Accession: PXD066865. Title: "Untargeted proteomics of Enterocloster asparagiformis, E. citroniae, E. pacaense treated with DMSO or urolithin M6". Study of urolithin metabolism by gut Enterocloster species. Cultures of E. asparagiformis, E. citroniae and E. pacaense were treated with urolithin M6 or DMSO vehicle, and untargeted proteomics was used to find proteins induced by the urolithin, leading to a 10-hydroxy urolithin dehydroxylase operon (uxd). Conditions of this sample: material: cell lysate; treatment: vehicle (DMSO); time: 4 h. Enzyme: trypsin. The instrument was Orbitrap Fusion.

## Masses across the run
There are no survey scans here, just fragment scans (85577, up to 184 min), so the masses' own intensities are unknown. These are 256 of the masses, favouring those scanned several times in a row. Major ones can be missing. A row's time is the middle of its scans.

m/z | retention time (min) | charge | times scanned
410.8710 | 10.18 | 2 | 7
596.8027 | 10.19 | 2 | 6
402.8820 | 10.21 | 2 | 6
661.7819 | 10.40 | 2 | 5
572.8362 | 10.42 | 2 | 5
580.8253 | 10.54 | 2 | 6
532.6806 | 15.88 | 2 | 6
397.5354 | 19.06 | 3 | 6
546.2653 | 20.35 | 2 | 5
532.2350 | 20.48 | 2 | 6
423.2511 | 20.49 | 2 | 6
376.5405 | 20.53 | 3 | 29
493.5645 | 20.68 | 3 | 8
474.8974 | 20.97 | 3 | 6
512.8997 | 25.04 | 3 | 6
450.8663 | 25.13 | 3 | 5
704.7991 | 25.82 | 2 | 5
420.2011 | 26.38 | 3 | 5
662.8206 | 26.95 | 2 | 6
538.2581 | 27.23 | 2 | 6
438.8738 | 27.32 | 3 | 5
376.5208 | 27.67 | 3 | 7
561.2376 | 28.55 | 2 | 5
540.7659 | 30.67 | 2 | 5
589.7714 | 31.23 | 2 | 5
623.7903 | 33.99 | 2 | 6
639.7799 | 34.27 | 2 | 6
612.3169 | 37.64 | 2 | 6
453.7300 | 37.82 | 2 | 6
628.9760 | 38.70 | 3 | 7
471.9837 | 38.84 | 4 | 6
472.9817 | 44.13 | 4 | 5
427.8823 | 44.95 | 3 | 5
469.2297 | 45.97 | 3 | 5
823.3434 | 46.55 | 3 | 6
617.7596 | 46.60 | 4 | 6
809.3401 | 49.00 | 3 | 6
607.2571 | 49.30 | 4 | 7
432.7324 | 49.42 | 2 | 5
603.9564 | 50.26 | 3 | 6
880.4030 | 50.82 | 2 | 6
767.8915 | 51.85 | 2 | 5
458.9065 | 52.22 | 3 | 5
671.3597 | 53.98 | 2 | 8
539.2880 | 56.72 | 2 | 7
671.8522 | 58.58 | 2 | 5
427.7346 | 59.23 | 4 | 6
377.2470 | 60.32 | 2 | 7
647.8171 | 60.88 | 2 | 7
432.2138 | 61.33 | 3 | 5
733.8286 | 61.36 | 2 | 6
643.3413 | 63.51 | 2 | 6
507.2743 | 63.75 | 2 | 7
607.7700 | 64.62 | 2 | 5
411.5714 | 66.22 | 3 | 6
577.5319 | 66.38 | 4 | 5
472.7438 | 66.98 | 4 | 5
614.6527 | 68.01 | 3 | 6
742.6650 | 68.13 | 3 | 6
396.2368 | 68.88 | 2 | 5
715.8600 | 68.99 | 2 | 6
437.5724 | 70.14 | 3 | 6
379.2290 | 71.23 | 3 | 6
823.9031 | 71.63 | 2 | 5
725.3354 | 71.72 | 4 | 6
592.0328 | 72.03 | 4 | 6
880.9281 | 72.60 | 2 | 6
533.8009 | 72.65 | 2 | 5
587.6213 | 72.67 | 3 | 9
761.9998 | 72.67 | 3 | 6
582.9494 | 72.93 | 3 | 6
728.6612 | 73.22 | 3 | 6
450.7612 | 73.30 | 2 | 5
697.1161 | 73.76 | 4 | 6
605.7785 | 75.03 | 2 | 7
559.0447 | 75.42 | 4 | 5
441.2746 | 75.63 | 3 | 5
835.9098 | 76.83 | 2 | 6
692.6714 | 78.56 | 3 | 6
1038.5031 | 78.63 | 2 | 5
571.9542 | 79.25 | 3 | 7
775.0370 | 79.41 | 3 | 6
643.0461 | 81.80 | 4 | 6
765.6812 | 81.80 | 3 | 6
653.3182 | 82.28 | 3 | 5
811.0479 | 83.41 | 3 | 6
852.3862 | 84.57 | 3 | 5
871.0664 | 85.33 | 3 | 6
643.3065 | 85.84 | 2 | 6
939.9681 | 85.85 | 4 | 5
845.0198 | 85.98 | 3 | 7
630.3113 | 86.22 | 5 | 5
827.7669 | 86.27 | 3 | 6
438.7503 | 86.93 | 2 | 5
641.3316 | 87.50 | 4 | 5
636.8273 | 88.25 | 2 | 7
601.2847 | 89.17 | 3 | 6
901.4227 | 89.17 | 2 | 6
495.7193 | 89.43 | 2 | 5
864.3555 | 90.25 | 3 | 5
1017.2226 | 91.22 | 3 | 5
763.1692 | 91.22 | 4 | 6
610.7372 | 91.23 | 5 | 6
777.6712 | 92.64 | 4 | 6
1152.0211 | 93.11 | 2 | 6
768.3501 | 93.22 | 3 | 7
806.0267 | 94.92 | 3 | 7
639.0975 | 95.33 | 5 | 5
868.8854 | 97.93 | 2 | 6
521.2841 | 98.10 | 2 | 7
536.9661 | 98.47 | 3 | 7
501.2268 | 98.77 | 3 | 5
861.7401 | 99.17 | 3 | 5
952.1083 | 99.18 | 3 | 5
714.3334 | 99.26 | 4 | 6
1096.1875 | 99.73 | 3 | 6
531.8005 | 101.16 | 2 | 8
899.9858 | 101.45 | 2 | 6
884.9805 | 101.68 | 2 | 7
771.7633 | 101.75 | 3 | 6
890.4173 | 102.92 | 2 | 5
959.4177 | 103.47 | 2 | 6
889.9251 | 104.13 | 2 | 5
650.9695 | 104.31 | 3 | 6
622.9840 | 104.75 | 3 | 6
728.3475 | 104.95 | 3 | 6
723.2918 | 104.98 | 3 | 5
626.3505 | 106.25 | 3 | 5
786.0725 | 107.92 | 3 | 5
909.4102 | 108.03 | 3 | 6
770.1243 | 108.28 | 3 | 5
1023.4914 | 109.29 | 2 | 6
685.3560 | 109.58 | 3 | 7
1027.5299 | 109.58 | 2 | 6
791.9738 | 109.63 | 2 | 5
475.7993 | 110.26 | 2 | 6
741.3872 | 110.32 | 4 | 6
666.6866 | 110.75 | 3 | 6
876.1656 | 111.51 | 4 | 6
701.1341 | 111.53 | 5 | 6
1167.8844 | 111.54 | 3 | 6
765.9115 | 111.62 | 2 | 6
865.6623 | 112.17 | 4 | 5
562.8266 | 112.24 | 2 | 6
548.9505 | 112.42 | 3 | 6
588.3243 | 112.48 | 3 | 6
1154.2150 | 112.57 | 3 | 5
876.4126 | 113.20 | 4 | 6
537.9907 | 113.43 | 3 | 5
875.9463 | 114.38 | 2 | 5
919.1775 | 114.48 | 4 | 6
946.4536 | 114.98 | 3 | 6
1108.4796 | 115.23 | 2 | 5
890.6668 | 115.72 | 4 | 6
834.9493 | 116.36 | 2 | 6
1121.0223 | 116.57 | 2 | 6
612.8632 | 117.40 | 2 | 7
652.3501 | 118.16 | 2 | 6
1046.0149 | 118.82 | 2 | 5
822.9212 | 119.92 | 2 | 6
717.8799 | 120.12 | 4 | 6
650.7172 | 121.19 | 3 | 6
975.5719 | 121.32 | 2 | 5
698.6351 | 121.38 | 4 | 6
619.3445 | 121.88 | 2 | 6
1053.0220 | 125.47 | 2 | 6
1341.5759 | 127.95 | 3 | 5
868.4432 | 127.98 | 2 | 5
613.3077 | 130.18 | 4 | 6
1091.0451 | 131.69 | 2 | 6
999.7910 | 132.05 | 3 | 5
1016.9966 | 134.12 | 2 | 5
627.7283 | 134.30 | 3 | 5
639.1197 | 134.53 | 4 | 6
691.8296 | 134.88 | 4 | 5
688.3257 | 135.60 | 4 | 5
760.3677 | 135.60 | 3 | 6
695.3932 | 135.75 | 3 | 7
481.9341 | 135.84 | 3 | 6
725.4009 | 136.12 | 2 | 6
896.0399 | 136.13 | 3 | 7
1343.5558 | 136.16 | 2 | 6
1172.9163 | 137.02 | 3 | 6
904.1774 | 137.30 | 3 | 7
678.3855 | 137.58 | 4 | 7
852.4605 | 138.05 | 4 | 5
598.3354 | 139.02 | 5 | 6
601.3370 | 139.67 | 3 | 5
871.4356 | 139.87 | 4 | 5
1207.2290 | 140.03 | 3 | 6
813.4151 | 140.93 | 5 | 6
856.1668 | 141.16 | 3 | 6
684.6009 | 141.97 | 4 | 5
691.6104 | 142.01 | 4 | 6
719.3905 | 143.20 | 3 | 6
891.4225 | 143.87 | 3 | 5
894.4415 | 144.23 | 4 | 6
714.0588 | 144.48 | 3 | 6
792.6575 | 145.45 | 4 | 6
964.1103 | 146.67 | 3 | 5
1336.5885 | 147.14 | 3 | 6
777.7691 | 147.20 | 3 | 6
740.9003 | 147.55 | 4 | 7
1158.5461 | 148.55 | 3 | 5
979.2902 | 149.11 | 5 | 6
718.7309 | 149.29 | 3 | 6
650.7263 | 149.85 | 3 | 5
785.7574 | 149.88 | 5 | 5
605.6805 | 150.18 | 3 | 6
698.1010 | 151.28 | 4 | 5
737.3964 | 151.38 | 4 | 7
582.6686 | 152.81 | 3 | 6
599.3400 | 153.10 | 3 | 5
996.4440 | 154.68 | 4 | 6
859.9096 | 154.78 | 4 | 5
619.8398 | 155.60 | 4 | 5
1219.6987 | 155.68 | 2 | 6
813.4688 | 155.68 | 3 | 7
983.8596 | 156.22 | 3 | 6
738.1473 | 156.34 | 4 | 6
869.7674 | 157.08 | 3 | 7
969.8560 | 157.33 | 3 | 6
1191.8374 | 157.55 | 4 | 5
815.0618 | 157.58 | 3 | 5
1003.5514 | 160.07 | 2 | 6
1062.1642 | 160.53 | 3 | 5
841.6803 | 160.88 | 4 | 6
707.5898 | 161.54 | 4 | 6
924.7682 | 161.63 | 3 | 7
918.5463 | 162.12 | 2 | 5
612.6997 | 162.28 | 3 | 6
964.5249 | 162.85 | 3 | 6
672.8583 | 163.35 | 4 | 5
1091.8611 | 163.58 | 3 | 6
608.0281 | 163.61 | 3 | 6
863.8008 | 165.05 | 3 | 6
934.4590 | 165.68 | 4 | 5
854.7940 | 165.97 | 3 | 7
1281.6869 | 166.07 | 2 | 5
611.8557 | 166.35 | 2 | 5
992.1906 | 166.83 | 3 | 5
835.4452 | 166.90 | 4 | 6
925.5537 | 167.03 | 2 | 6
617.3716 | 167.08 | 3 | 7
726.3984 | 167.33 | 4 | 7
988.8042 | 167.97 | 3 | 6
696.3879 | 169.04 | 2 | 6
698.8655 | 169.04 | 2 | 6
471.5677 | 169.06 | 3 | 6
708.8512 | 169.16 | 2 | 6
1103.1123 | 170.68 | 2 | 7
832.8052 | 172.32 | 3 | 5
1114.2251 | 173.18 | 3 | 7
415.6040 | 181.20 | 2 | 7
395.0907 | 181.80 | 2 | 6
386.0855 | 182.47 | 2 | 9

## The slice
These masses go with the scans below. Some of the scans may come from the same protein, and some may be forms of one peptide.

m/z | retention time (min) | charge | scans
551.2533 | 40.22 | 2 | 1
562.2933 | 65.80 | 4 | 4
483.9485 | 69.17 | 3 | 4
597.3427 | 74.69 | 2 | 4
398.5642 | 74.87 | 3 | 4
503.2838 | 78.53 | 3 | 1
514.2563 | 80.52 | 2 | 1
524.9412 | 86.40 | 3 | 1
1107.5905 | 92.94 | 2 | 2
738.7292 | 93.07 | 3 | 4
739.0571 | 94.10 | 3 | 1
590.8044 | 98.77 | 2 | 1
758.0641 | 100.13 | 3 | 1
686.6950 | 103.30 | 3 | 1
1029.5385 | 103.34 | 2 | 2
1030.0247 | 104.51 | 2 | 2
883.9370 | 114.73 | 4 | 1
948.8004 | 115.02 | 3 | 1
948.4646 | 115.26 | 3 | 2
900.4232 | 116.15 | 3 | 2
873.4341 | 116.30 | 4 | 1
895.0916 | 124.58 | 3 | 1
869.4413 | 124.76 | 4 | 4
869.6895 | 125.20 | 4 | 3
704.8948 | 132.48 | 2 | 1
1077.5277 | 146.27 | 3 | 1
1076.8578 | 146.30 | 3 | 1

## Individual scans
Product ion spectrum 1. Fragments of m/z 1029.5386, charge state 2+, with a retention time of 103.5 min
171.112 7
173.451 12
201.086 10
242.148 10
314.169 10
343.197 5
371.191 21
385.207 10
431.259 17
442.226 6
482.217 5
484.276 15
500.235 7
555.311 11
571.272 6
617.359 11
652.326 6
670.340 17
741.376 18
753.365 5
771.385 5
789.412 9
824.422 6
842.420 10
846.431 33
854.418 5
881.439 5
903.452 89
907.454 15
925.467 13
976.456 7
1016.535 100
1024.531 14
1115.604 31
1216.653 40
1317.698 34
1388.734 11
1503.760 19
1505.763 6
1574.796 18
Match: AVAELADATTVIGGGDSVNAVK - very strong
Protein: Phosphoglycerate kinase (pgk, C0CYP0, [Clostridium] asparagiforme)
What each peak is: [(171.112, "b2"), (201.086, "int(AE)"), (242.148, "b3"), (314.169, "int(AEL)"), (343.197, "a4"), (371.191, "b4"), (385.207, "int(AELA)"), (431.259, "y4"), (484.276, "b5"), (555.311, "b6"), (617.359, "y6"), (652.326, "b7-H2O"), (670.340, "b7"), (741.376, "b8"), (789.412, "y8"), (824.422, "b9-H2O"), (842.420, "b9"), (846.431, "y9"), (903.452, "y10"), (925.467, "b10-H2O"), (1016.535, "y11"), (1024.531, "b11-H2O"), (1115.604, "y12"), (1216.653, "y13"), (1317.698, "y14"), (1388.734, "y15"), (1503.760, "y16"), (1574.796, "y17")]

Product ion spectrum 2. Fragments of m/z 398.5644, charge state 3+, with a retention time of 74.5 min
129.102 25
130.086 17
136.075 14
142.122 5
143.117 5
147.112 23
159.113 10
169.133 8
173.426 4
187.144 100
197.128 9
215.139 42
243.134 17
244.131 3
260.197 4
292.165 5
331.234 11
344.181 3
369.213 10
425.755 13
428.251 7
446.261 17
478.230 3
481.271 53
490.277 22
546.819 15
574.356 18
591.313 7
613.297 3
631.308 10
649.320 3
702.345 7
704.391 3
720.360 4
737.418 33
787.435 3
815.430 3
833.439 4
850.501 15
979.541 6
Match: TIELYKDALK - very strong
Protein: Phosphoglycerate kinase (pgk, C0CYP0, [Clostridium] asparagiforme)
What each peak is: [(129.102, "y1-H2O"), (130.086, "y1-NH3"), (136.075, "Imm-Y"), (147.112, "y1"), (187.144, "a2"), (197.128, "b2-H2O"), (215.139, "b2"), (243.134, "int(IE)"), (244.131, "int(KD)"), (260.197, "y2"), (292.165, "int(YK)"), (331.234, "y3"), (344.181, "b3"), (369.213, "y6 2+"), (425.755, "y7 2+"), (428.251, "y4-H2O"), (446.261, "y4"), (478.230, "int(YKDA)"), (481.271, "y8-H2O 2+"), (490.277, "y8 2+"), (546.819, "y9 2+"), (574.356, "y5"), (737.418, "y6"), (850.501, "y7"), (979.541, "y8")]

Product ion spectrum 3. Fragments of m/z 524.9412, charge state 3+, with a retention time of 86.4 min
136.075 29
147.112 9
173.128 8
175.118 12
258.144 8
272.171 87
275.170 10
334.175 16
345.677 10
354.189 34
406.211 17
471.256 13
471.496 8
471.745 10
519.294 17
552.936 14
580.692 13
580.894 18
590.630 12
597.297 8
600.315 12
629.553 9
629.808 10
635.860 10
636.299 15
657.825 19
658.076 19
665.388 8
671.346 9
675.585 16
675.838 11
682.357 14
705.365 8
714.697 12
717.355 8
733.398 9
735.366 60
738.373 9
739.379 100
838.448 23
Match: YTKENVVGYLMQK - very strong
Protein: Phosphoglycerate kinase (pgk, C0CYP0, [Clostridium] asparagiforme)
What each peak is: [(136.075, "Imm-Y"), (147.112, "y1"), (258.144, "y2-NH3"), (275.170, "y2"), (334.175, "int(GYL)"), (406.211, "y3"), (471.256, "int(KENV)"), (519.294, "y4"), (636.299, "b5"), (682.357, "y5"), (717.355, "b6-H2O"), (735.366, "b6"), (739.379, "y6"), (838.448, "y7")]

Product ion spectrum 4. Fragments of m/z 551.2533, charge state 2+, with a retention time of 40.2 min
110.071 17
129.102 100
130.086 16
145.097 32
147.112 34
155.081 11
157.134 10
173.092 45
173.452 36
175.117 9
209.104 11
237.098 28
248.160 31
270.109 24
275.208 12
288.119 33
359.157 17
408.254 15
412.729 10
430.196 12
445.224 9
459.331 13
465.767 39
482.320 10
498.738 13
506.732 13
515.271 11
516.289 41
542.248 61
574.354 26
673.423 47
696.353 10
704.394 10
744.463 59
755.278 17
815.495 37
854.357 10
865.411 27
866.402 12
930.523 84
Match: [+27.9949]-AHC[+58.0055]SNVGVTK - very weak
Protein: Phosphoglycerate kinase (pgk, C0CYP0, [Clostridium] asparagiforme), if the peptide is right
What each peak is: [(110.071, "Imm-H"), (129.102, "y1-H2O"), (130.086, "y1-NH3"), (147.112, "y1"), (209.104, "a2"), (237.098, "b2"), (248.160, "y2"), (542.248, "parent-H2O 2+"), (704.394, "y7"), (755.278, "b7"), (854.357, "b8"), (865.411, "y8")]

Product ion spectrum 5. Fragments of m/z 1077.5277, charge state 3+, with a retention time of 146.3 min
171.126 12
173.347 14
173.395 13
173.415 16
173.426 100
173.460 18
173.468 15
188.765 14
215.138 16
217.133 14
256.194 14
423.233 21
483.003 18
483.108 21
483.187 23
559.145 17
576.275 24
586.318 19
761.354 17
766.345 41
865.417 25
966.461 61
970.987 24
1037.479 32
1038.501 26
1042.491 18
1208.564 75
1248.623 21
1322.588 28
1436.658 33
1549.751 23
Match: FQSNVVTDYGPNPFIIDIGNATVNNDTFR selected as M+2 - strong
Protein: Mannose-6-phosphate isomerase-like protein (Cupin superfamily) (ABID13_005726, A0ABV2G707, Enterocloster citroniae)
What each peak is: [(423.233, "y3"), (576.275, "b5"), (586.318, "int(PFIID)"), (766.345, "y6"), (865.417, "y7"), (966.461, "y8"), (1208.564, "b11"), (1322.588, "b12"), (1436.658, "y13"), (1549.751, "y14")]

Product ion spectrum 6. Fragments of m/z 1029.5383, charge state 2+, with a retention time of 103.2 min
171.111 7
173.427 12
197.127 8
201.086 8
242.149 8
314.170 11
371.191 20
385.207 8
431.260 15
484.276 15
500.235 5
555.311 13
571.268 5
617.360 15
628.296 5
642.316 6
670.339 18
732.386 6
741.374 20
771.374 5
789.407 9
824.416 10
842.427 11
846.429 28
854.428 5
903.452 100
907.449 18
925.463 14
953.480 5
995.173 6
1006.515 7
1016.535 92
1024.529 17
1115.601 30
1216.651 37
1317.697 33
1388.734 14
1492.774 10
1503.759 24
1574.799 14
Same precursor as scan 1 and at about the same time. Shared peaks include scan 1's y10, y11, y12, y13, y14, y15, y16 and y17.
Match: AVAELADATTVIGGGDSVNAVK - very strong
Protein: Phosphoglycerate kinase (pgk, C0CYP0, [Clostridium] asparagiforme)
What each peak is: [(171.111, "b2"), (201.086, "int(AE)"), (242.149, "b3"), (314.170, "int(AEL)"), (371.191, "b4"), (385.207, "int(AELA)"), (431.260, "y4"), (484.276, "b5"), (555.311, "b6"), (617.360, "y6"), (670.339, "b7"), (732.386, "y7"), (741.374, "b8"), (789.407, "y8"), (824.416, "b9-H2O"), (842.427, "b9"), (846.429, "y9"), (903.452, "y10"), (925.463, "b10-H2O"), (1016.535, "y11"), (1024.529, "b11-H2O"), (1115.601, "y12"), (1216.651, "y13"), (1317.697, "y14"), (1388.734, "y15"), (1503.759, "y16"), (1574.799, "y17")]

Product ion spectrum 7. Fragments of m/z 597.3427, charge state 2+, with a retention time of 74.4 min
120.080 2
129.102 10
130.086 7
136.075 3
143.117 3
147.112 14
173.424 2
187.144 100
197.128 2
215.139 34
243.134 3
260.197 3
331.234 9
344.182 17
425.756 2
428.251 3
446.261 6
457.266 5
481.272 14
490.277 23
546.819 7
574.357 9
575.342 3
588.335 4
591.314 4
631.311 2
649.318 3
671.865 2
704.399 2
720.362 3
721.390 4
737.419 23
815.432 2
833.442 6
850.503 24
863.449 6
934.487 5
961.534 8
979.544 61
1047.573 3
Same neutral mass as scan 2, in a different charge state and at about the same time. Recurring here: that scan's y4, y5, y6, y7, y7 2+, y8, y8 2+ and y9 2+.
Match: TIELYKDALK - very strong
Protein: Phosphoglycerate kinase (pgk, C0CYP0, [Clostridium] asparagiforme)
What each peak is: [(129.102, "y1-H2O"), (130.086, "y1-NH3"), (136.075, "Imm-Y"), (147.112, "y1"), (187.144, "a2"), (197.128, "b2-H2O"), (215.139, "b2"), (243.134, "int(IE)"), (260.197, "y2"), (331.234, "y3"), (344.182, "b3"), (425.756, "y7 2+"), (428.251, "y4-H2O"), (446.261, "y4"), (457.266, "b4"), (481.272, "y8-H2O 2+"), (490.277, "y8 2+"), (546.819, "y9 2+"), (574.357, "y5"), (588.335, "parent-H2O 2+"), (737.419, "y6"), (850.503, "y7"), (863.449, "b7"), (934.487, "b8"), (961.534, "y8-H2O"), (979.544, "y8"), (1047.573, "b9")]

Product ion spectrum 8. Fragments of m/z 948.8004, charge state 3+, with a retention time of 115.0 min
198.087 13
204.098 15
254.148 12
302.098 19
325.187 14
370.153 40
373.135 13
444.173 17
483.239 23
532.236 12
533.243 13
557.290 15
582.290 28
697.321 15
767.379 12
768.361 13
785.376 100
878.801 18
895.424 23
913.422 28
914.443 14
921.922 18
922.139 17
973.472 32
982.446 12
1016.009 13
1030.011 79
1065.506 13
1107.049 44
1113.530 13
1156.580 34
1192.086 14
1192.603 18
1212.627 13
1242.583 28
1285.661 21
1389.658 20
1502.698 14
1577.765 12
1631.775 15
Match: MTHISTGGGASLEFLEGKELPGVAAADNA selected as M+1 - very strong
Protein: Phosphoglycerate kinase (pgk, C0CYP0, [Clostridium] asparagiforme)
What each peak is: [(204.098, "y2"), (254.148, "int(PGV)"), (302.098, "y3-NH3"), (325.187, "int(PGVA)"), (370.153, "b3"), (373.135, "y4-NH3"), (444.173, "y5-NH3"), (483.239, "b4"), (532.236, "y6"), (533.243, "y6 iso1"), (767.379, "y9-H2O"), (768.361, "y9-NH3"), (895.424, "b10-H2O"), (913.422, "b10"), (973.472, "b19 2+"), (982.446, "b11-H2O"), (1030.011, "b20 2+"), (1107.049, "b22 2+"), (1113.530, "b12"), (1156.580, "b23 2+"), (1192.086, "b24 2+"), (1212.627, "y13"), (1242.583, "b13"), (1389.658, "b14"), (1631.775, "b16")]

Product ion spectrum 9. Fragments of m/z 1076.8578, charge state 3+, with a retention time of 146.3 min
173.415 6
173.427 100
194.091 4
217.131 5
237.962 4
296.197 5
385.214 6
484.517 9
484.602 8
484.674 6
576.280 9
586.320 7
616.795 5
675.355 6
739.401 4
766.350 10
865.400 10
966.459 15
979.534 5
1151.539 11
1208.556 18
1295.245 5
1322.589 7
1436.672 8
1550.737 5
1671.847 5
Match: FQSNVVTDYGPNPFIIDIGNATVNNDTFR - strong
Protein: Mannose-6-phosphate isomerase-like protein (Cupin superfamily) (ABID13_005726, A0ABV2G707, Enterocloster citroniae)
What each peak is: [(576.280, "b5"), (586.320, "int(PFIID)"), (675.355, "b6"), (766.350, "y6"), (865.400, "y7"), (966.459, "y8"), (1151.539, "y10"), (1208.556, "b11"), (1322.589, "b12"), (1436.672, "y13")]

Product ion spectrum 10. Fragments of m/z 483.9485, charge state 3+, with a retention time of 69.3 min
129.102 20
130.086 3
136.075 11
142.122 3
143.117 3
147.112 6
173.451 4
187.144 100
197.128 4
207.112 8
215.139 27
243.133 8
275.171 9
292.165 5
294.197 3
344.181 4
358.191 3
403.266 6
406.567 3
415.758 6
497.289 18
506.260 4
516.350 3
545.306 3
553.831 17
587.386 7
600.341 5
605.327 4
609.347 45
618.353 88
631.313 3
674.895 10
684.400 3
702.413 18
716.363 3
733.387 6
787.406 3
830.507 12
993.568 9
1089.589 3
Relative to scan 2, the neutral mass is about 256.15 Da heavier. Recurring here: that scan's b2, b3 and y1. Shifted by that mass: scan 2's y2 to 516.350 (y5 here), y3 to 587.386 (y6 here), y4 to 702.413 (y7 here), y5 to 830.507 (y8 here), y6 to 993.568 (y9 here).
Match: TIELYKDALKGAK - very strong
Protein: Phosphoglycerate kinase (pgk, C0CYP0, [Clostridium] asparagiforme)
What each peak is: [(129.102, "y1-H2O"), (130.086, "y1-NH3"), (136.075, "Imm-Y"), (147.112, "y1"), (187.144, "a2"), (197.128, "b2-H2O"), (215.139, "b2"), (243.133, "int(IE)"), (275.171, "y3"), (292.165, "int(YK)"), (294.197, "y6 2+"), (344.181, "b3"), (403.266, "y4"), (415.758, "y8 2+"), (497.289, "y9 2+"), (516.350, "y5"), (553.831, "y10 2+"), (587.386, "y6"), (609.347, "y11-H2O 2+"), (618.353, "y11 2+"), (674.895, "y12 2+"), (684.400, "y7-H2O"), (702.413, "y7"), (830.507, "y8"), (993.568, "y9")]

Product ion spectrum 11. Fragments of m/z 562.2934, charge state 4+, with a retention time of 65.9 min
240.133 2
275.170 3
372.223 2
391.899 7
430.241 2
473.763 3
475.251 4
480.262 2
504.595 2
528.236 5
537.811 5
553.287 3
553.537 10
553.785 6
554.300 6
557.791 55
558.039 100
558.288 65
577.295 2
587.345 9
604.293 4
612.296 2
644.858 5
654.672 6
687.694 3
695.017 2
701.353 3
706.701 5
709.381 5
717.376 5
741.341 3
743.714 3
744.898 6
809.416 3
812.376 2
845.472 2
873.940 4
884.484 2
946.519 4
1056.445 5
Match: not identified

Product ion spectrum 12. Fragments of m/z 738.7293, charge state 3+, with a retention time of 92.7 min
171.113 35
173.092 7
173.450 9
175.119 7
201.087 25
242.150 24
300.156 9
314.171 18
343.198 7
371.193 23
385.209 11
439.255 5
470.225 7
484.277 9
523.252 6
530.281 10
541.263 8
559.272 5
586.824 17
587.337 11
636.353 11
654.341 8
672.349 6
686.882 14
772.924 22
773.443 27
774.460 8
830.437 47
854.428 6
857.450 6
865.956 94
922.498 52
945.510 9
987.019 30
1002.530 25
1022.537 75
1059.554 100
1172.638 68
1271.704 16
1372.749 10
Compared with scan 1, this peptide measures about 156.10 Da heavier. Shared peaks include that scan's b2, b3, b4 and b5. Moved by the same mass: scan 1's y8 to 945.510 (y9 here), y9 to 1002.530 (y10 here), y10 to 1059.554 (y11 here), y11 to 1172.638 (y12 here), y12 to 1271.704 (y13 here).
Match: AVAELADATTVIGGGDSVNAVKR - very strong
Protein: Phosphoglycerate kinase (pgk, C0CYP0, [Clostridium] asparagiforme)
What each peak is: [(171.113, "b2"), (173.092, "int(AT)"), (175.119, "y1"), (201.087, "int(AE)"), (242.150, "b3"), (300.156, "int(VAE)"), (314.171, "int(AEL)"), (343.198, "a4"), (371.193, "b4"), (385.209, "int(AELA)"), (484.277, "b5"), (530.281, "y11 2+"), (586.824, "y12 2+"), (636.353, "y13 2+"), (686.882, "y14 2+"), (772.924, "y16 2+"), (830.437, "y17 2+"), (857.450, "y18-NH3 2+"), (865.956, "y18 2+"), (922.498, "y19 2+"), (945.510, "y9"), (987.019, "y20 2+"), (1002.530, "y10"), (1022.537, "y21 2+"), (1059.554, "y11"), (1172.638, "y12"), (1271.704, "y13"), (1372.749, "y14")]

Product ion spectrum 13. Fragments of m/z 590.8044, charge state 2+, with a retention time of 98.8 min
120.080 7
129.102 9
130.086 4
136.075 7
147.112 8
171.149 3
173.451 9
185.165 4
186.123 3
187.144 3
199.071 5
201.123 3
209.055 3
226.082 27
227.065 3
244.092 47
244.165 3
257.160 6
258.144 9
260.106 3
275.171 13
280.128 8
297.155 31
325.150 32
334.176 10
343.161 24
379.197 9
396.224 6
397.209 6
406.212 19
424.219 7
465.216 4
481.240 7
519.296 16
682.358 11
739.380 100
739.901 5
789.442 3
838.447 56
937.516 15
Against scan 3, the neutral mass is about 392.21 Da lighter. Recurring here: that scan's y1, y2, y3, y4, y5, y6 and y7. Moved by the same mass: that scan's b5 to 244.092 (b2 here), b6 to 343.161 (b3 here).
Match: ENVVGYLMQK - very strong
Protein: Phosphoglycerate kinase (pgk, C0CYP0, [Clostridium] asparagiforme)
What each peak is: [(129.102, "y1-H2O"), (130.086, "y1-NH3"), (136.075, "Imm-Y"), (147.112, "y1"), (226.082, "b2-H2O"), (227.065, "b2-NH3"), (244.092, "b2"), (257.160, "y2-H2O"), (258.144, "y2-NH3"), (260.106, "int(MQ)"), (275.171, "y2"), (325.150, "b3-H2O"), (334.176, "int(GYL)"), (343.161, "b3"), (406.212, "y3"), (424.219, "b4-H2O"), (465.216, "int(GYLM)"), (481.240, "b5-H2O"), (519.296, "y4"), (682.358, "y5"), (739.380, "y6"), (838.447, "y7"), (937.516, "y8")]

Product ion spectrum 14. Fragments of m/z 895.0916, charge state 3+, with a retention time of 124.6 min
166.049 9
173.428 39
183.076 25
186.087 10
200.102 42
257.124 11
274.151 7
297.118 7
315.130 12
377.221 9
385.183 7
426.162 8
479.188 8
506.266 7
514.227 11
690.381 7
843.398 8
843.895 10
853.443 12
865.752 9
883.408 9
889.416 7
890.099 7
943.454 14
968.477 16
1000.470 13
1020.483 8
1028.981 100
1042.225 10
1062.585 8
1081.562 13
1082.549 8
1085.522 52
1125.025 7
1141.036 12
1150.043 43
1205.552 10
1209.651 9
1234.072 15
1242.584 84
Match: AQGQEIGNSLC[+58.0055]EADKLDYALEMVK - strong
Protein: Phosphoglycerate kinase (pgk, C0CYP0, [Clostridium] asparagiforme)
What each peak is: [(183.076, "b2-NH3"), (186.087, "int(QG)"), (200.102, "b2"), (257.124, "b3"), (297.118, "int(GQE-H2O)"), (315.130, "int(GQE)"), (377.221, "y3"), (385.183, "b4"), (506.266, "y4"), (514.227, "b5"), (690.381, "y6"), (843.398, "y14 2+"), (843.895, "y14 2+ iso1"), (853.443, "y7"), (889.416, "parent-NH3 3+"), (943.454, "y16 2+"), (968.477, "y8"), (1000.470, "y17 2+"), (1028.981, "y18 2+"), (1081.562, "y9"), (1085.522, "y19 2+"), (1141.036, "y20-H2O 2+"), (1150.043, "y20 2+"), (1205.552, "y21-NH3 2+"), (1209.651, "y10"), (1234.072, "y22-NH3 2+"), (1242.584, "y22 2+")]

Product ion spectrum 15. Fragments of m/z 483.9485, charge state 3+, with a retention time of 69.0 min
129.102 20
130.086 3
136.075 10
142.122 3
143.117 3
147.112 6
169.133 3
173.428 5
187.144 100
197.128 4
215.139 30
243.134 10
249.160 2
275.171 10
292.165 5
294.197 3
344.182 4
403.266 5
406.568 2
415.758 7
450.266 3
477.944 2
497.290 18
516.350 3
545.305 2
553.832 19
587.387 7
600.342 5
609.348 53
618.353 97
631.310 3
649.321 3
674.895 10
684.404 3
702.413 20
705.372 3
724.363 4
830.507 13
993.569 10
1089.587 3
The same precursor as scan 10 and at about the same time. The peaks in common include that scan's y7, y8, y8 2+, y9, y9 2+, y10 2+, y11 2+ and y12 2+.
Match: TIELYKDALKGAK - very strong
Protein: Phosphoglycerate kinase (pgk, C0CYP0, [Clostridium] asparagiforme)
What each peak is: [(129.102, "y1-H2O"), (130.086, "y1-NH3"), (136.075, "Imm-Y"), (147.112, "y1"), (187.144, "a2"), (197.128, "b2-H2O"), (215.139, "b2"), (243.134, "int(IE)"), (275.171, "y3"), (292.165, "int(YK)"), (294.197, "y6 2+"), (344.182, "b3"), (403.266, "y4"), (415.758, "y8 2+"), (450.266, "y12 3+"), (477.944, "parent-H2O 3+"), (497.290, "y9 2+"), (516.350, "y5"), (553.832, "y10 2+"), (587.387, "y6"), (609.348, "y11-H2O 2+"), (618.353, "y11 2+"), (674.895, "y12 2+"), (684.404, "y7-H2O"), (702.413, "y7"), (830.507, "y8"), (993.569, "y9")]

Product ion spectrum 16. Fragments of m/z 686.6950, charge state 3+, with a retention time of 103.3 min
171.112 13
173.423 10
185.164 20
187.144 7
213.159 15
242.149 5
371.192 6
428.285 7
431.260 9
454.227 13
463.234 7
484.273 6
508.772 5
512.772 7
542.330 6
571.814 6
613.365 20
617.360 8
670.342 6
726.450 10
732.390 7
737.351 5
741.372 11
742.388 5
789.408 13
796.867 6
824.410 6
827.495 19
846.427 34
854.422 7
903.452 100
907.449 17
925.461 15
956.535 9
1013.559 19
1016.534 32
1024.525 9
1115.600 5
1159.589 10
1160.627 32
Same neutral mass as scan 1, in a different charge state and at about the same time. The peaks in common include that scan's b8, y4, y6, y8, y9, y10, y11 and y12.
Match: AVAELADATTVIGGGDSVNAVK - very strong
Protein: Phosphoglycerate kinase (pgk, C0CYP0, [Clostridium] asparagiforme)
What each peak is: [(171.112, "b2"), (242.149, "b3"), (371.192, "b4"), (431.260, "y4"), (484.273, "b5"), (508.772, "y11 2+"), (617.360, "y6"), (670.342, "b7"), (732.390, "y7"), (741.372, "b8"), (789.408, "y8"), (824.410, "b9-H2O"), (846.427, "y9"), (903.452, "y10"), (925.461, "b10-H2O"), (1016.534, "y11"), (1024.525, "b11-H2O"), (1115.600, "y12")]
Probable co-eluting peptide: LVFGETIANPALK [z=2] - b2 213.159, y4 428.285, y5 542.330, y6 613.365, y7 726.450, y8 827.495, y9 956.535, y10 1013.559, y11 1160.627

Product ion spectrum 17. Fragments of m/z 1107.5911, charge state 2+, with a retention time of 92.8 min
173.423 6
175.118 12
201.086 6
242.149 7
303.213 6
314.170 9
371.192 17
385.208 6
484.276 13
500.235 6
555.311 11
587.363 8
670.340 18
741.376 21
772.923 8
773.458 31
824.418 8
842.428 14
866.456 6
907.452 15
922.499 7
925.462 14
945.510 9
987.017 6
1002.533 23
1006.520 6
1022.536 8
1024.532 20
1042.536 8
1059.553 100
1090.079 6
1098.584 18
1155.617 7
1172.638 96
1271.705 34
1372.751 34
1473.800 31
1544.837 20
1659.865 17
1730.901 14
The same neutral mass as scan 12, at another charge and at about the same time. The peaks in common include that scan's y11, y12, y13, y14, y16 2+, y19 2+, y20 2+ and y21 2+.
Match: AVAELADATTVIGGGDSVNAVKR - very strong
Protein: Phosphoglycerate kinase (pgk, C0CYP0, [Clostridium] asparagiforme)
What each peak is: [(175.118, "y1"), (201.086, "int(AE)"), (242.149, "b3"), (303.213, "y2"), (314.170, "int(AEL)"), (371.192, "b4"), (385.208, "int(AELA)"), (484.276, "b5"), (555.311, "b6"), (587.363, "y5"), (670.340, "b7"), (741.376, "b8"), (772.923, "y16 2+"), (773.458, "y7"), (824.418, "b9-H2O"), (842.428, "b9"), (922.499, "y19 2+"), (925.462, "b10-H2O"), (945.510, "y9"), (987.017, "y20 2+"), (1002.533, "y10"), (1022.536, "y21 2+"), (1024.532, "b11-H2O"), (1042.536, "b11"), (1059.553, "y11"), (1098.584, "parent-H2O 2+"), (1155.617, "b12"), (1172.638, "y12"), (1271.705, "y13"), (1372.751, "y14"), (1473.800, "y15"), (1544.837, "y16"), (1659.865, "y17"), (1730.901, "y18")]

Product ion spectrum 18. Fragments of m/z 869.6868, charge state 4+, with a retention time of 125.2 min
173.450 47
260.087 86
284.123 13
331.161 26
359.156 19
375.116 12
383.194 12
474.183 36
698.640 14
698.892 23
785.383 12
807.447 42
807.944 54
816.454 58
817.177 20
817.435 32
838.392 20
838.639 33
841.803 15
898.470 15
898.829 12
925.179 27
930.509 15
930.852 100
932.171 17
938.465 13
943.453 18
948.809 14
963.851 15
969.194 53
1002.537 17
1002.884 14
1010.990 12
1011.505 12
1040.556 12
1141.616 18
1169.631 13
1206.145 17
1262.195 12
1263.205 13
Match: LGFADKMTHISTGGGASLEFLEGKELPGVAAADNA selected as M+1 - weak
Protein: Phosphoglycerate kinase (pgk, C0CYP0, [Clostridium] asparagiforme), if the peptide is right
What each peak is: [(785.383, "y9"), (898.470, "y10"), (948.809, "b28 3+"), (1010.990, "b20 2+")]

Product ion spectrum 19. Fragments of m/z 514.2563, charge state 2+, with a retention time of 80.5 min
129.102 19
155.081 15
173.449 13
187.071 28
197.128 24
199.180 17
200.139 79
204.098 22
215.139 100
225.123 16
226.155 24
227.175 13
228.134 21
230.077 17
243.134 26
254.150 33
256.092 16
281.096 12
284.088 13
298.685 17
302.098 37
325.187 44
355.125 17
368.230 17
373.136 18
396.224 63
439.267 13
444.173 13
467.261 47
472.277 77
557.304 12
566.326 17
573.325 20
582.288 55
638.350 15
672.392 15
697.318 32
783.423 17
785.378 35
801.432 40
Match: ELPGVAAADNA - strong
Protein: Phosphoglycerate kinase (pgk, C0CYP0, [Clostridium] asparagiforme)
What each peak is: [(187.071, "y2-NH3"), (204.098, "y2"), (215.139, "a2"), (225.123, "b2-H2O"), (228.134, "int(GVA)"), (243.134, "b2"), (254.150, "int(PGV)"), (302.098, "y3-NH3"), (325.187, "int(PGVA)"), (373.136, "y4-NH3"), (396.224, "int(PGVAA)"), (444.173, "y5-NH3"), (467.261, "int(PGVAAA)"), (638.350, "b7"), (785.378, "y9")]

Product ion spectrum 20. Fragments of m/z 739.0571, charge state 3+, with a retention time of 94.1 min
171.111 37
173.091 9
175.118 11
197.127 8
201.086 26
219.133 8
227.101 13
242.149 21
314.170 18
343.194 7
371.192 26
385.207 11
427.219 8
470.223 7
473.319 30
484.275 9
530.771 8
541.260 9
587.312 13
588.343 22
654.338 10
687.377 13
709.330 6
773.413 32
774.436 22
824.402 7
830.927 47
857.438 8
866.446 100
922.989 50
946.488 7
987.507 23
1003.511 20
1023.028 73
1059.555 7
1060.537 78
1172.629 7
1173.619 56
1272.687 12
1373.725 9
Against scan 17, this peptide measures about 0.98 Da heavier. Recurring here: that scan's b3, b4, b5 and y1. Shifted by that mass: that scan's y5 to 588.343, y7 to 774.436, y9 to 946.488, y10 to 1003.511, y11 to 1060.537.
Match: AVAELADATTVIGGGDSVN[Deamidated]AVKR - very strong
Protein: Phosphoglycerate kinase (pgk, C0CYP0, [Clostridium] asparagiforme)
What each peak is: [(171.111, "b2"), (173.091, "int(AT)"), (175.118, "y1"), (201.086, "int(AE)"), (242.149, "b3"), (314.170, "int(AEL)"), (343.194, "a4"), (371.192, "b4"), (385.207, "int(AELA)"), (473.319, "y4"), (484.275, "b5"), (530.771, "y11 2+"), (587.312, "y12 2+"), (588.343, "y5"), (687.377, "y14 2+"), (773.413, "y16 2+"), (774.436, "y7"), (824.402, "b9-H2O"), (830.927, "y17 2+"), (857.438, "y18-H2O 2+"), (866.446, "y18 2+"), (922.989, "y19 2+"), (946.488, "y9"), (987.507, "y20 2+"), (1003.511, "y10"), (1023.028, "y21 2+"), (1060.537, "y11"), (1173.619, "y12"), (1272.687, "y13"), (1373.725, "y14")]

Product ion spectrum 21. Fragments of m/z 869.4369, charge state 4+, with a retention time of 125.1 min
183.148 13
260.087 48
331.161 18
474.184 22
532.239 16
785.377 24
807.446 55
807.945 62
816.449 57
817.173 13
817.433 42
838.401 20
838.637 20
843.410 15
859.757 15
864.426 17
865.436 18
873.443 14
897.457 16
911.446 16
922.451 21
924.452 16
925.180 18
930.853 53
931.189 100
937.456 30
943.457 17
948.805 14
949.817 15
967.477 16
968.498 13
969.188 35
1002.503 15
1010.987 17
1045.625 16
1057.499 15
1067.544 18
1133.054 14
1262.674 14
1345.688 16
Match: LGFADKMTHISTGGGASLEFLEGKELPGVAAADNA - weak
Protein: Phosphoglycerate kinase (pgk, C0CYP0, [Clostridium] asparagiforme), if the peptide is right
What each peak is: [(532.239, "y6"), (785.377, "y9"), (859.757, "b25 3+"), (864.426, "b8"), (865.436, "b8 iso1"), (897.457, "b26 3+"), (937.456, "b19 2+"), (948.805, "b28 3+"), (1010.987, "b20 2+"), (1067.544, "b21 2+"), (1345.688, "b26 2+")]

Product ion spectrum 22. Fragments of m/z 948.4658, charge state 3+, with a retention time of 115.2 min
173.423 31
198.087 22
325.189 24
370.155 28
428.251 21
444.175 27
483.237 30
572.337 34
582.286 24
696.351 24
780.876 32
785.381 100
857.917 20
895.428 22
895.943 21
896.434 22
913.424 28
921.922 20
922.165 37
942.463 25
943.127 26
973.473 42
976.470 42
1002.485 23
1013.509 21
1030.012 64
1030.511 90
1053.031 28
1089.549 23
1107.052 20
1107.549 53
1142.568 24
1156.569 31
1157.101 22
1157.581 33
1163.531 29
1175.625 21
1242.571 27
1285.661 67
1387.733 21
Match: MTHISTGGGASLEFLEGKELPGVAAADNA - strong
Protein: Phosphoglycerate kinase (pgk, C0CYP0, [Clostridium] asparagiforme)
What each peak is: [(325.189, "int(PGVA)"), (370.155, "b3"), (428.251, "int(LEGK)"), (444.175, "y5-NH3"), (483.237, "b4"), (785.381, "y9"), (913.424, "b10"), (942.463, "parent-H2O 3+"), (973.473, "b19 2+"), (1030.012, "b20 2+"), (1030.511, "b20 2+ iso1"), (1107.052, "b22 2+"), (1242.571, "b13")]

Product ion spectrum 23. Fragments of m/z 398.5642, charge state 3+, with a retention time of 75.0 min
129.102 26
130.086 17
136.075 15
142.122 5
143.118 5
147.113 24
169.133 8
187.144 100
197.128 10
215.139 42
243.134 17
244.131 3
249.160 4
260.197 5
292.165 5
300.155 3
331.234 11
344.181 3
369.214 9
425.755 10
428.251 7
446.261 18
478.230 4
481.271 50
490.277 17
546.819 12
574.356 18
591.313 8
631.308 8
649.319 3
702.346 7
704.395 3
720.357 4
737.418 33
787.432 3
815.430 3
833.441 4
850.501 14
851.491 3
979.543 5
Same neutral mass as scan 7, in a different charge state. Recurring here: that scan's y4, y5, y6, y7, y7 2+, y8, y8 2+ and y9 2+.
Match: TIELYKDALK - very strong
Protein: Phosphoglycerate kinase (pgk, C0CYP0, [Clostridium] asparagiforme)
What each peak is: [(129.102, "y1-H2O"), (130.086, "y1-NH3"), (136.075, "Imm-Y"), (147.113, "y1"), (187.144, "a2"), (197.128, "b2-H2O"), (215.139, "b2"), (243.134, "int(IE)"), (244.131, "int(KD)"), (260.197, "y2"), (292.165, "int(YK)"), (300.155, "int(DAL)"), (331.234, "y3"), (344.181, "b3"), (369.214, "y6 2+"), (425.755, "y7 2+"), (428.251, "y4-H2O"), (446.261, "y4"), (478.230, "int(YKDA)"), (481.271, "y8-H2O 2+"), (490.277, "y8 2+"), (546.819, "y9 2+"), (574.356, "y5"), (737.418, "y6"), (850.501, "y7"), (979.543, "y8")]

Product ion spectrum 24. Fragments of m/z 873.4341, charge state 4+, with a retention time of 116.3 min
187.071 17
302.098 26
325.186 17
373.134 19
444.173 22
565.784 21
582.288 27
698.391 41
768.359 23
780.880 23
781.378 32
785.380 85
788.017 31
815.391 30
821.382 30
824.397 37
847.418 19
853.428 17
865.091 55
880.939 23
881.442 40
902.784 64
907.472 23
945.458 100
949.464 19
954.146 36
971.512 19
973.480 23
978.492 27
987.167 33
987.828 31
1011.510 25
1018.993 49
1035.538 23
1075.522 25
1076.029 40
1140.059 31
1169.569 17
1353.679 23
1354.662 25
Match: LGFADKM[Oxidation]THISTGGGASLEFLEGKELPGVAAADNA - strong
Protein: Phosphoglycerate kinase (pgk, C0CYP0, [Clostridium] asparagiforme)
What each peak is: [(187.071, "y2-NH3"), (302.098, "y3-NH3"), (325.186, "int(PGVA)"), (373.134, "y4-NH3"), (444.173, "y5-NH3"), (565.784, "b10 2+"), (768.359, "y9-NH3"), (780.880, "b16 2+"), (781.378, "b16 2+ iso1"), (785.380, "y9"), (815.391, "b17-H2O 2+"), (824.397, "b17 2+"), (865.091, "b25 3+"), (880.939, "b18 2+"), (881.442, "y10-NH3"), (902.784, "b26 3+"), (945.458, "b19 2+"), (954.146, "b28 3+"), (987.167, "b29 3+"), (1018.993, "b20 2+"), (1075.522, "b21 2+"), (1076.029, "b21 2+ iso1"), (1140.059, "b22 2+"), (1353.679, "b26 2+")]

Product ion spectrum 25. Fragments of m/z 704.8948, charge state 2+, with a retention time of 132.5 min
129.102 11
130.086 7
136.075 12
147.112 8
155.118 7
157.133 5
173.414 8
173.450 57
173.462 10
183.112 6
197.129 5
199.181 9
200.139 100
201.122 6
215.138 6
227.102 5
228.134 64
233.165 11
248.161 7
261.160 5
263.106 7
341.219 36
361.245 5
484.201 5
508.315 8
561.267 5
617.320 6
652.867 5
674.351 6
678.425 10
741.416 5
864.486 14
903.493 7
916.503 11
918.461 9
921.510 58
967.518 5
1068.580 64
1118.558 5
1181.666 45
Match: NILFGGEGLFLTK - very strong
Protein: TIGR00266 family protein (ABID13_001500, A0AA41K6M7, Enterocloster citroniae)
What each peak is: [(129.102, "y1-H2O"), (130.086, "y1-NH3"), (147.112, "y1"), (197.129, "int(LT-H2O)"), (200.139, "a2"), (215.138, "int(LT)"), (228.134, "b2"), (233.165, "int(LF-CO)"), (248.161, "y2"), (261.160, "int(LF)"), (341.219, "b3"), (361.245, "y3"), (508.315, "y4"), (678.425, "y6"), (864.486, "y8"), (903.493, "y9-H2O"), (921.510, "y9"), (1068.580, "y10"), (1181.666, "y11")]

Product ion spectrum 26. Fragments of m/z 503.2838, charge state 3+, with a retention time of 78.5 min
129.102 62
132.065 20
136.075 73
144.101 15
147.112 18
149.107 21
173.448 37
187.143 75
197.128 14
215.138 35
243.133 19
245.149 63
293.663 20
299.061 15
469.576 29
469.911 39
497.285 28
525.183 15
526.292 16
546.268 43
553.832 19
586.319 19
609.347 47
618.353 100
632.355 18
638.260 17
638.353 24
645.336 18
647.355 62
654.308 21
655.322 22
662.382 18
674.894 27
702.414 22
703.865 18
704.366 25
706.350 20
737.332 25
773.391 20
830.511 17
Match: no confident match

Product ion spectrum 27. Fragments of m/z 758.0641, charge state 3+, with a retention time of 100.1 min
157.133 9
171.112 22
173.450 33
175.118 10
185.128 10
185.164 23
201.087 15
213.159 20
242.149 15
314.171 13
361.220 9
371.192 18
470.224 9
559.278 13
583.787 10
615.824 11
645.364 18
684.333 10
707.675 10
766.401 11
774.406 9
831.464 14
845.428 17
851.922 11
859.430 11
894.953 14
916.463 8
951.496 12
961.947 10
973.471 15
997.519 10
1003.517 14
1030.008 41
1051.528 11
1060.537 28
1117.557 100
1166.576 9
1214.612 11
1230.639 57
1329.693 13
Against scan 17, this peptide measures about 58.00 Da heavier. Recurring here: that scan's b3, b4 and y1. Moved by the same mass: that scan's y2 to 361.220, y5 to 645.364, y7 to 831.464, y9 to 1003.517, y10 to 1060.537.
Match: AVAELADATTVIGGGDSVNAVK[Carboxymethyl]R - moderate
Protein: Phosphoglycerate kinase (pgk, C0CYP0, [Clostridium] asparagiforme), if the peptide is right
What each peak is: [(157.133, "int(LA-CO)"), (171.112, "b2"), (175.118, "y1"), (185.128, "int(LA)"), (185.164, "int(VI-CO)"), (201.087, "int(AE)"), (213.159, "int(VI)"), (242.149, "b3"), (314.171, "int(AEL)"), (361.220, "y2"), (371.192, "b4"), (559.278, "y11 2+"), (615.824, "y12 2+"), (645.364, "y5"), (766.401, "y15 2+"), (831.464, "y7"), (859.430, "y17 2+"), (894.953, "y18 2+"), (951.496, "y19 2+"), (1003.517, "y9"), (1051.528, "y21 2+"), (1060.537, "y10"), (1117.557, "y11"), (1230.639, "y12"), (1329.693, "y13")]

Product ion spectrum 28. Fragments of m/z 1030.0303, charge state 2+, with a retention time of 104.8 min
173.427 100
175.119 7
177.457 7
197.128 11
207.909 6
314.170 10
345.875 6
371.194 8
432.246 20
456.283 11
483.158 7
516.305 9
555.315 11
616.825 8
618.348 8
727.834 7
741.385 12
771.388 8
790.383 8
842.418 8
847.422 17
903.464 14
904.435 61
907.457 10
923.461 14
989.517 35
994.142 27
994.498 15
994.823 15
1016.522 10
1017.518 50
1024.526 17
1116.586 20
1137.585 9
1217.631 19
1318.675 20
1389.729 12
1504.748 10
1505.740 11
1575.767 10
Compared with scan 16, the neutral mass is about 0.98 Da heavier. The peaks in common include scan 16's b4 and b8. Moved by the same mass: that scan's y4 to 432.246, y6 to 618.348, y8 to 790.383, y9 to 847.422, y10 to 904.435.
Match: AVAELADATTVIGGGDSVN[Deamidated]AVK - strong
Protein: Phosphoglycerate kinase (pgk, C0CYP0, [Clostridium] asparagiforme)
What each peak is: [(314.170, "int(AEL)"), (371.194, "b4"), (432.246, "y4"), (555.315, "b6"), (618.348, "y6"), (741.385, "b8"), (790.383, "y8"), (842.418, "b9"), (847.422, "y9"), (904.435, "y10"), (994.498, "y21 2+"), (1017.518, "y11"), (1024.526, "b11-H2O"), (1116.586, "y12"), (1217.631, "y13"), (1318.675, "y14"), (1389.729, "y15"), (1504.748, "y16"), (1505.740, "y16 iso1"), (1575.767, "y17")]

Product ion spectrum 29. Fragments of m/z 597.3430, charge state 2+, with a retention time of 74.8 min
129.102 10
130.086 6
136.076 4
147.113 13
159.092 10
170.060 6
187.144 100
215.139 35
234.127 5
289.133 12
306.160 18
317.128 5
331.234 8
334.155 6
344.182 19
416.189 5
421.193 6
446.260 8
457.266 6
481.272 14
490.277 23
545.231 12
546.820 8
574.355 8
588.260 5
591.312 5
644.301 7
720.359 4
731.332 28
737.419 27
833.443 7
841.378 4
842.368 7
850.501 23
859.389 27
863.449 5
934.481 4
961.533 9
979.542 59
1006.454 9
Same neutral mass as scan 2, in a different charge state and at about the same time. Shared peaks include scan 2's y3, y4, y5, y6, y7, y8, y8 2+ and y9 2+.
Match: TIELYKDALK - very strong
Protein: Phosphoglycerate kinase (pgk, C0CYP0, [Clostridium] asparagiforme)
What each peak is: [(129.102, "y1-H2O"), (130.086, "y1-NH3"), (136.076, "Imm-Y"), (147.113, "y1"), (187.144, "a2"), (215.139, "b2"), (331.234, "y3"), (344.182, "b3"), (446.260, "y4"), (457.266, "b4"), (481.272, "y8-H2O 2+"), (490.277, "y8 2+"), (546.820, "y9 2+"), (574.355, "y5"), (737.419, "y6"), (850.501, "y7"), (863.449, "b7"), (934.481, "b8"), (961.533, "y8-H2O"), (979.542, "y8")]

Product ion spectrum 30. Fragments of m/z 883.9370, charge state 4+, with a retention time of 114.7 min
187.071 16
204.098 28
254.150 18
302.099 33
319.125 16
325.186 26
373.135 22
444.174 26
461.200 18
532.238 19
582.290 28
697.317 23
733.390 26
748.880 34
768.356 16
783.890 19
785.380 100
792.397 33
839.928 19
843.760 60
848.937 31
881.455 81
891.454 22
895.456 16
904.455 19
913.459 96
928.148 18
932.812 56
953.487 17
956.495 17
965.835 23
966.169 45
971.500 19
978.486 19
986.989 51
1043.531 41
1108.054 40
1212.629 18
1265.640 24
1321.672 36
Match: [Acetyl]-LGFADKM[Oxidation]THISTGGGASLEFLEGKELPGVAAADNA - very weak or LGFADK[Acetyl]M[Oxidation]THISTGGGASLEFLEGKELPGVAAADNA - very weak or LGFADKM[Oxidation]THISTGGGASLEFLEGK[Acetyl]ELPGVAAADNA - very weak
Protein: Phosphoglycerate kinase (pgk, C0CYP0, [Clostridium] asparagiforme), if the peptide is right
What each peak is (best match): [(187.071, "y2-NH3"), (204.098, "y2"), (254.150, "int(PGV)"), (302.099, "y3-NH3"), (319.125, "y3"), (325.186, "int(PGVA)"), (373.135, "y4-NH3"), (444.174, "y5-NH3"), (461.200, "y5"), (532.238, "y6"), (768.356, "y9-NH3"), (785.380, "y9"), (1212.629, "y13")]

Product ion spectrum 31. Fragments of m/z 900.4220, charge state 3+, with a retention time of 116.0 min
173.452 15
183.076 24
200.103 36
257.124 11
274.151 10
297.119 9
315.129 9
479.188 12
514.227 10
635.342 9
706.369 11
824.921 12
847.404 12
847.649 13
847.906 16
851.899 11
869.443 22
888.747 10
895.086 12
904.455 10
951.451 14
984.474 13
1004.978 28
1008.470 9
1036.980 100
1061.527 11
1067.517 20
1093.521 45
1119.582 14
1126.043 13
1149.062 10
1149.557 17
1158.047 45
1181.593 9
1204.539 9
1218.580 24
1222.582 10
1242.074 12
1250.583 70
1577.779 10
Against scan 14, this peptide measures about 15.99 Da heavier. Recurring here: that scan's b2, b3 and b5. Moved by the same mass, divided by the ion's charge: scan 14's y7 to 869.443, y8 to 984.474, y16 2+ to 951.451, y17 2+ to 1008.470, y18 2+ to 1036.980.
Match: AQGQEIGNSLC[+58.0055]EADKLDYALEM[+15.9949]VK - strong
Protein: Phosphoglycerate kinase (pgk, C0CYP0, [Clostridium] asparagiforme)
What each peak is: [(183.076, "b2-NH3"), (200.103, "b2"), (257.124, "b3"), (297.119, "int(GQE-H2O)"), (315.129, "int(GQE)"), (514.227, "b5"), (635.342, "y5"), (869.443, "y7"), (951.451, "y16 2+"), (984.474, "y8"), (1004.978, "y18-CH4SO 2+"), (1008.470, "y17 2+"), (1036.980, "y18 2+"), (1061.527, "y19-CH4SO 2+"), (1093.521, "y19 2+"), (1126.043, "y20-CH4SO 2+"), (1158.047, "y20 2+"), (1218.580, "y22-CH4SO 2+"), (1242.074, "y22-NH3 2+"), (1250.583, "y22 2+")]

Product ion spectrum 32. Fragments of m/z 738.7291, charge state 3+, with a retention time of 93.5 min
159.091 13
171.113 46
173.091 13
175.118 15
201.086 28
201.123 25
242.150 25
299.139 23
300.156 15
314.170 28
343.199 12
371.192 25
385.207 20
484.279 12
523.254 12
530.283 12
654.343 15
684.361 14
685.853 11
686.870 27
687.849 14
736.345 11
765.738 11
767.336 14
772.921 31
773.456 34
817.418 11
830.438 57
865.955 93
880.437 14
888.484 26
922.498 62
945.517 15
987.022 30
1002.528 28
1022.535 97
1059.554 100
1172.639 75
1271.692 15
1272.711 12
The same precursor as scan 12. The peaks in common include scan 12's y13, y14 2+, y16 2+, y17 2+, y18 2+, y19 2+, y20 2+ and y21 2+.
Match: AVAELADATTVIGGGDSVNAVKR - very strong
Protein: Phosphoglycerate kinase (pgk, C0CYP0, [Clostridium] asparagiforme)
What each peak is: [(171.113, "b2"), (173.091, "int(AT)"), (175.118, "y1"), (201.086, "int(AE)"), (201.123, "int(TV)"), (242.150, "b3"), (300.156, "int(VAE)"), (314.170, "int(AEL)"), (343.199, "a4"), (371.192, "b4"), (385.207, "int(AELA)"), (484.279, "b5"), (530.283, "y11 2+"), (686.870, "y14 2+"), (772.921, "y16 2+"), (773.456, "y7"), (830.438, "y17 2+"), (865.955, "y18 2+"), (888.484, "y8"), (922.498, "y19 2+"), (945.517, "y9"), (987.022, "y20 2+"), (1002.528, "y10"), (1022.535, "y21 2+"), (1059.554, "y11"), (1172.639, "y12"), (1271.692, "y13")]

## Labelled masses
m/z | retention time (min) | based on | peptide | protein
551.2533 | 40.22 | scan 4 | [+27.9949]-AHC[+58.0055]SNVGVTK (only a guess) | pgk, if the peptide is right
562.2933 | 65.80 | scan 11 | unassigned | -
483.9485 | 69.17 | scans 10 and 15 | TIELYKDALKGAK | pgk
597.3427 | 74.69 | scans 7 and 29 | TIELYKDALK | pgk
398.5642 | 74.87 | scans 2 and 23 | TIELYKDALK | pgk
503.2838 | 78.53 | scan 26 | unassigned | -
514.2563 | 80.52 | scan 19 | ELPGVAAADNA | pgk
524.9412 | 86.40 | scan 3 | YTKENVVGYLMQK | pgk
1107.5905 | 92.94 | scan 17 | AVAELADATTVIGGGDSVNAVKR | pgk
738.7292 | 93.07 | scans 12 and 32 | AVAELADATTVIGGGDSVNAVKR | pgk
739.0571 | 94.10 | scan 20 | AVAELADATTVIGGGDSVN[Deamidated]AVKR | pgk
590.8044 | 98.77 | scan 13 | ENVVGYLMQK | pgk
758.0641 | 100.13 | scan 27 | AVAELADATTVIGGGDSVNAVK[Carboxymethyl]R (uncertain) | pgk, if the peptide is right
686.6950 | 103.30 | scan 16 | AVAELADATTVIGGGDSVNAVK | pgk
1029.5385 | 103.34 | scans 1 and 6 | AVAELADATTVIGGGDSVNAVK | pgk
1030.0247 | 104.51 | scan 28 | AVAELADATTVIGGGDSVN[Deamidated]AVK | pgk
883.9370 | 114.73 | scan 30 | [Acetyl]-LGFADKM[Oxidation]THISTGGGASLEFLEGKELPGVAAADNA (only a guess) | pgk, if the peptide is right
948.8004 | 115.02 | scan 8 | MTHISTGGGASLEFLEGKELPGVAAADNA selected as M+1 | pgk
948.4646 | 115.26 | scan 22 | MTHISTGGGASLEFLEGKELPGVAAADNA | pgk
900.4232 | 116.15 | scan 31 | AQGQEIGNSLC[+58.0055]EADKLDYALEM[+15.9949]VK | pgk
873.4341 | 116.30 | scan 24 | LGFADKM[Oxidation]THISTGGGASLEFLEGKELPGVAAADNA | pgk
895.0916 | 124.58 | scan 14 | AQGQEIGNSLC[+58.0055]EADKLDYALEMVK | pgk
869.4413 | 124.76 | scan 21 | LGFADKMTHISTGGGASLEFLEGKELPGVAAADNA (uncertain) | pgk, if the peptide is right
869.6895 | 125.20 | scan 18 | LGFADKMTHISTGGGASLEFLEGKELPGVAAADNA selected as M+1 (uncertain) | pgk, if the peptide is right
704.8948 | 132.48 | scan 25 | NILFGGEGLFLTK | TIGR00266 family protein (A0AA41K6M7)
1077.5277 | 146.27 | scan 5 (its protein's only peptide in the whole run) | FQSNVVTDYGPNPFIIDIGNATVNNDTFR selected as M+2 | Mannose-6-phosphate isomerase-like protein (Cupin superfamily) (A0ABV2G707) (rests on one peptide)
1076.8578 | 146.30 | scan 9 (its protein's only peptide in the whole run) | FQSNVVTDYGPNPFIIDIGNATVNNDTFR | Mannose-6-phosphate isomerase-like protein (Cupin superfamily) (A0ABV2G707) (rests on one peptide)

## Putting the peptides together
- Scans 1, 2, 3, 6, 7, 8, 10, 12, 13, 14, 15, 16, 17, 19, 20, 22, 23, 24, 28, 29, 31 and 32: 10 peptides of Phosphoglycerate kinase (pgk, C0CYP0, [Clostridium] asparagiforme). These scans cover residues 174-186, 241-264, 310-322 and 348-405 of its 405 residues. Scans 4, 18, 21, 27 and 30 may belong here too.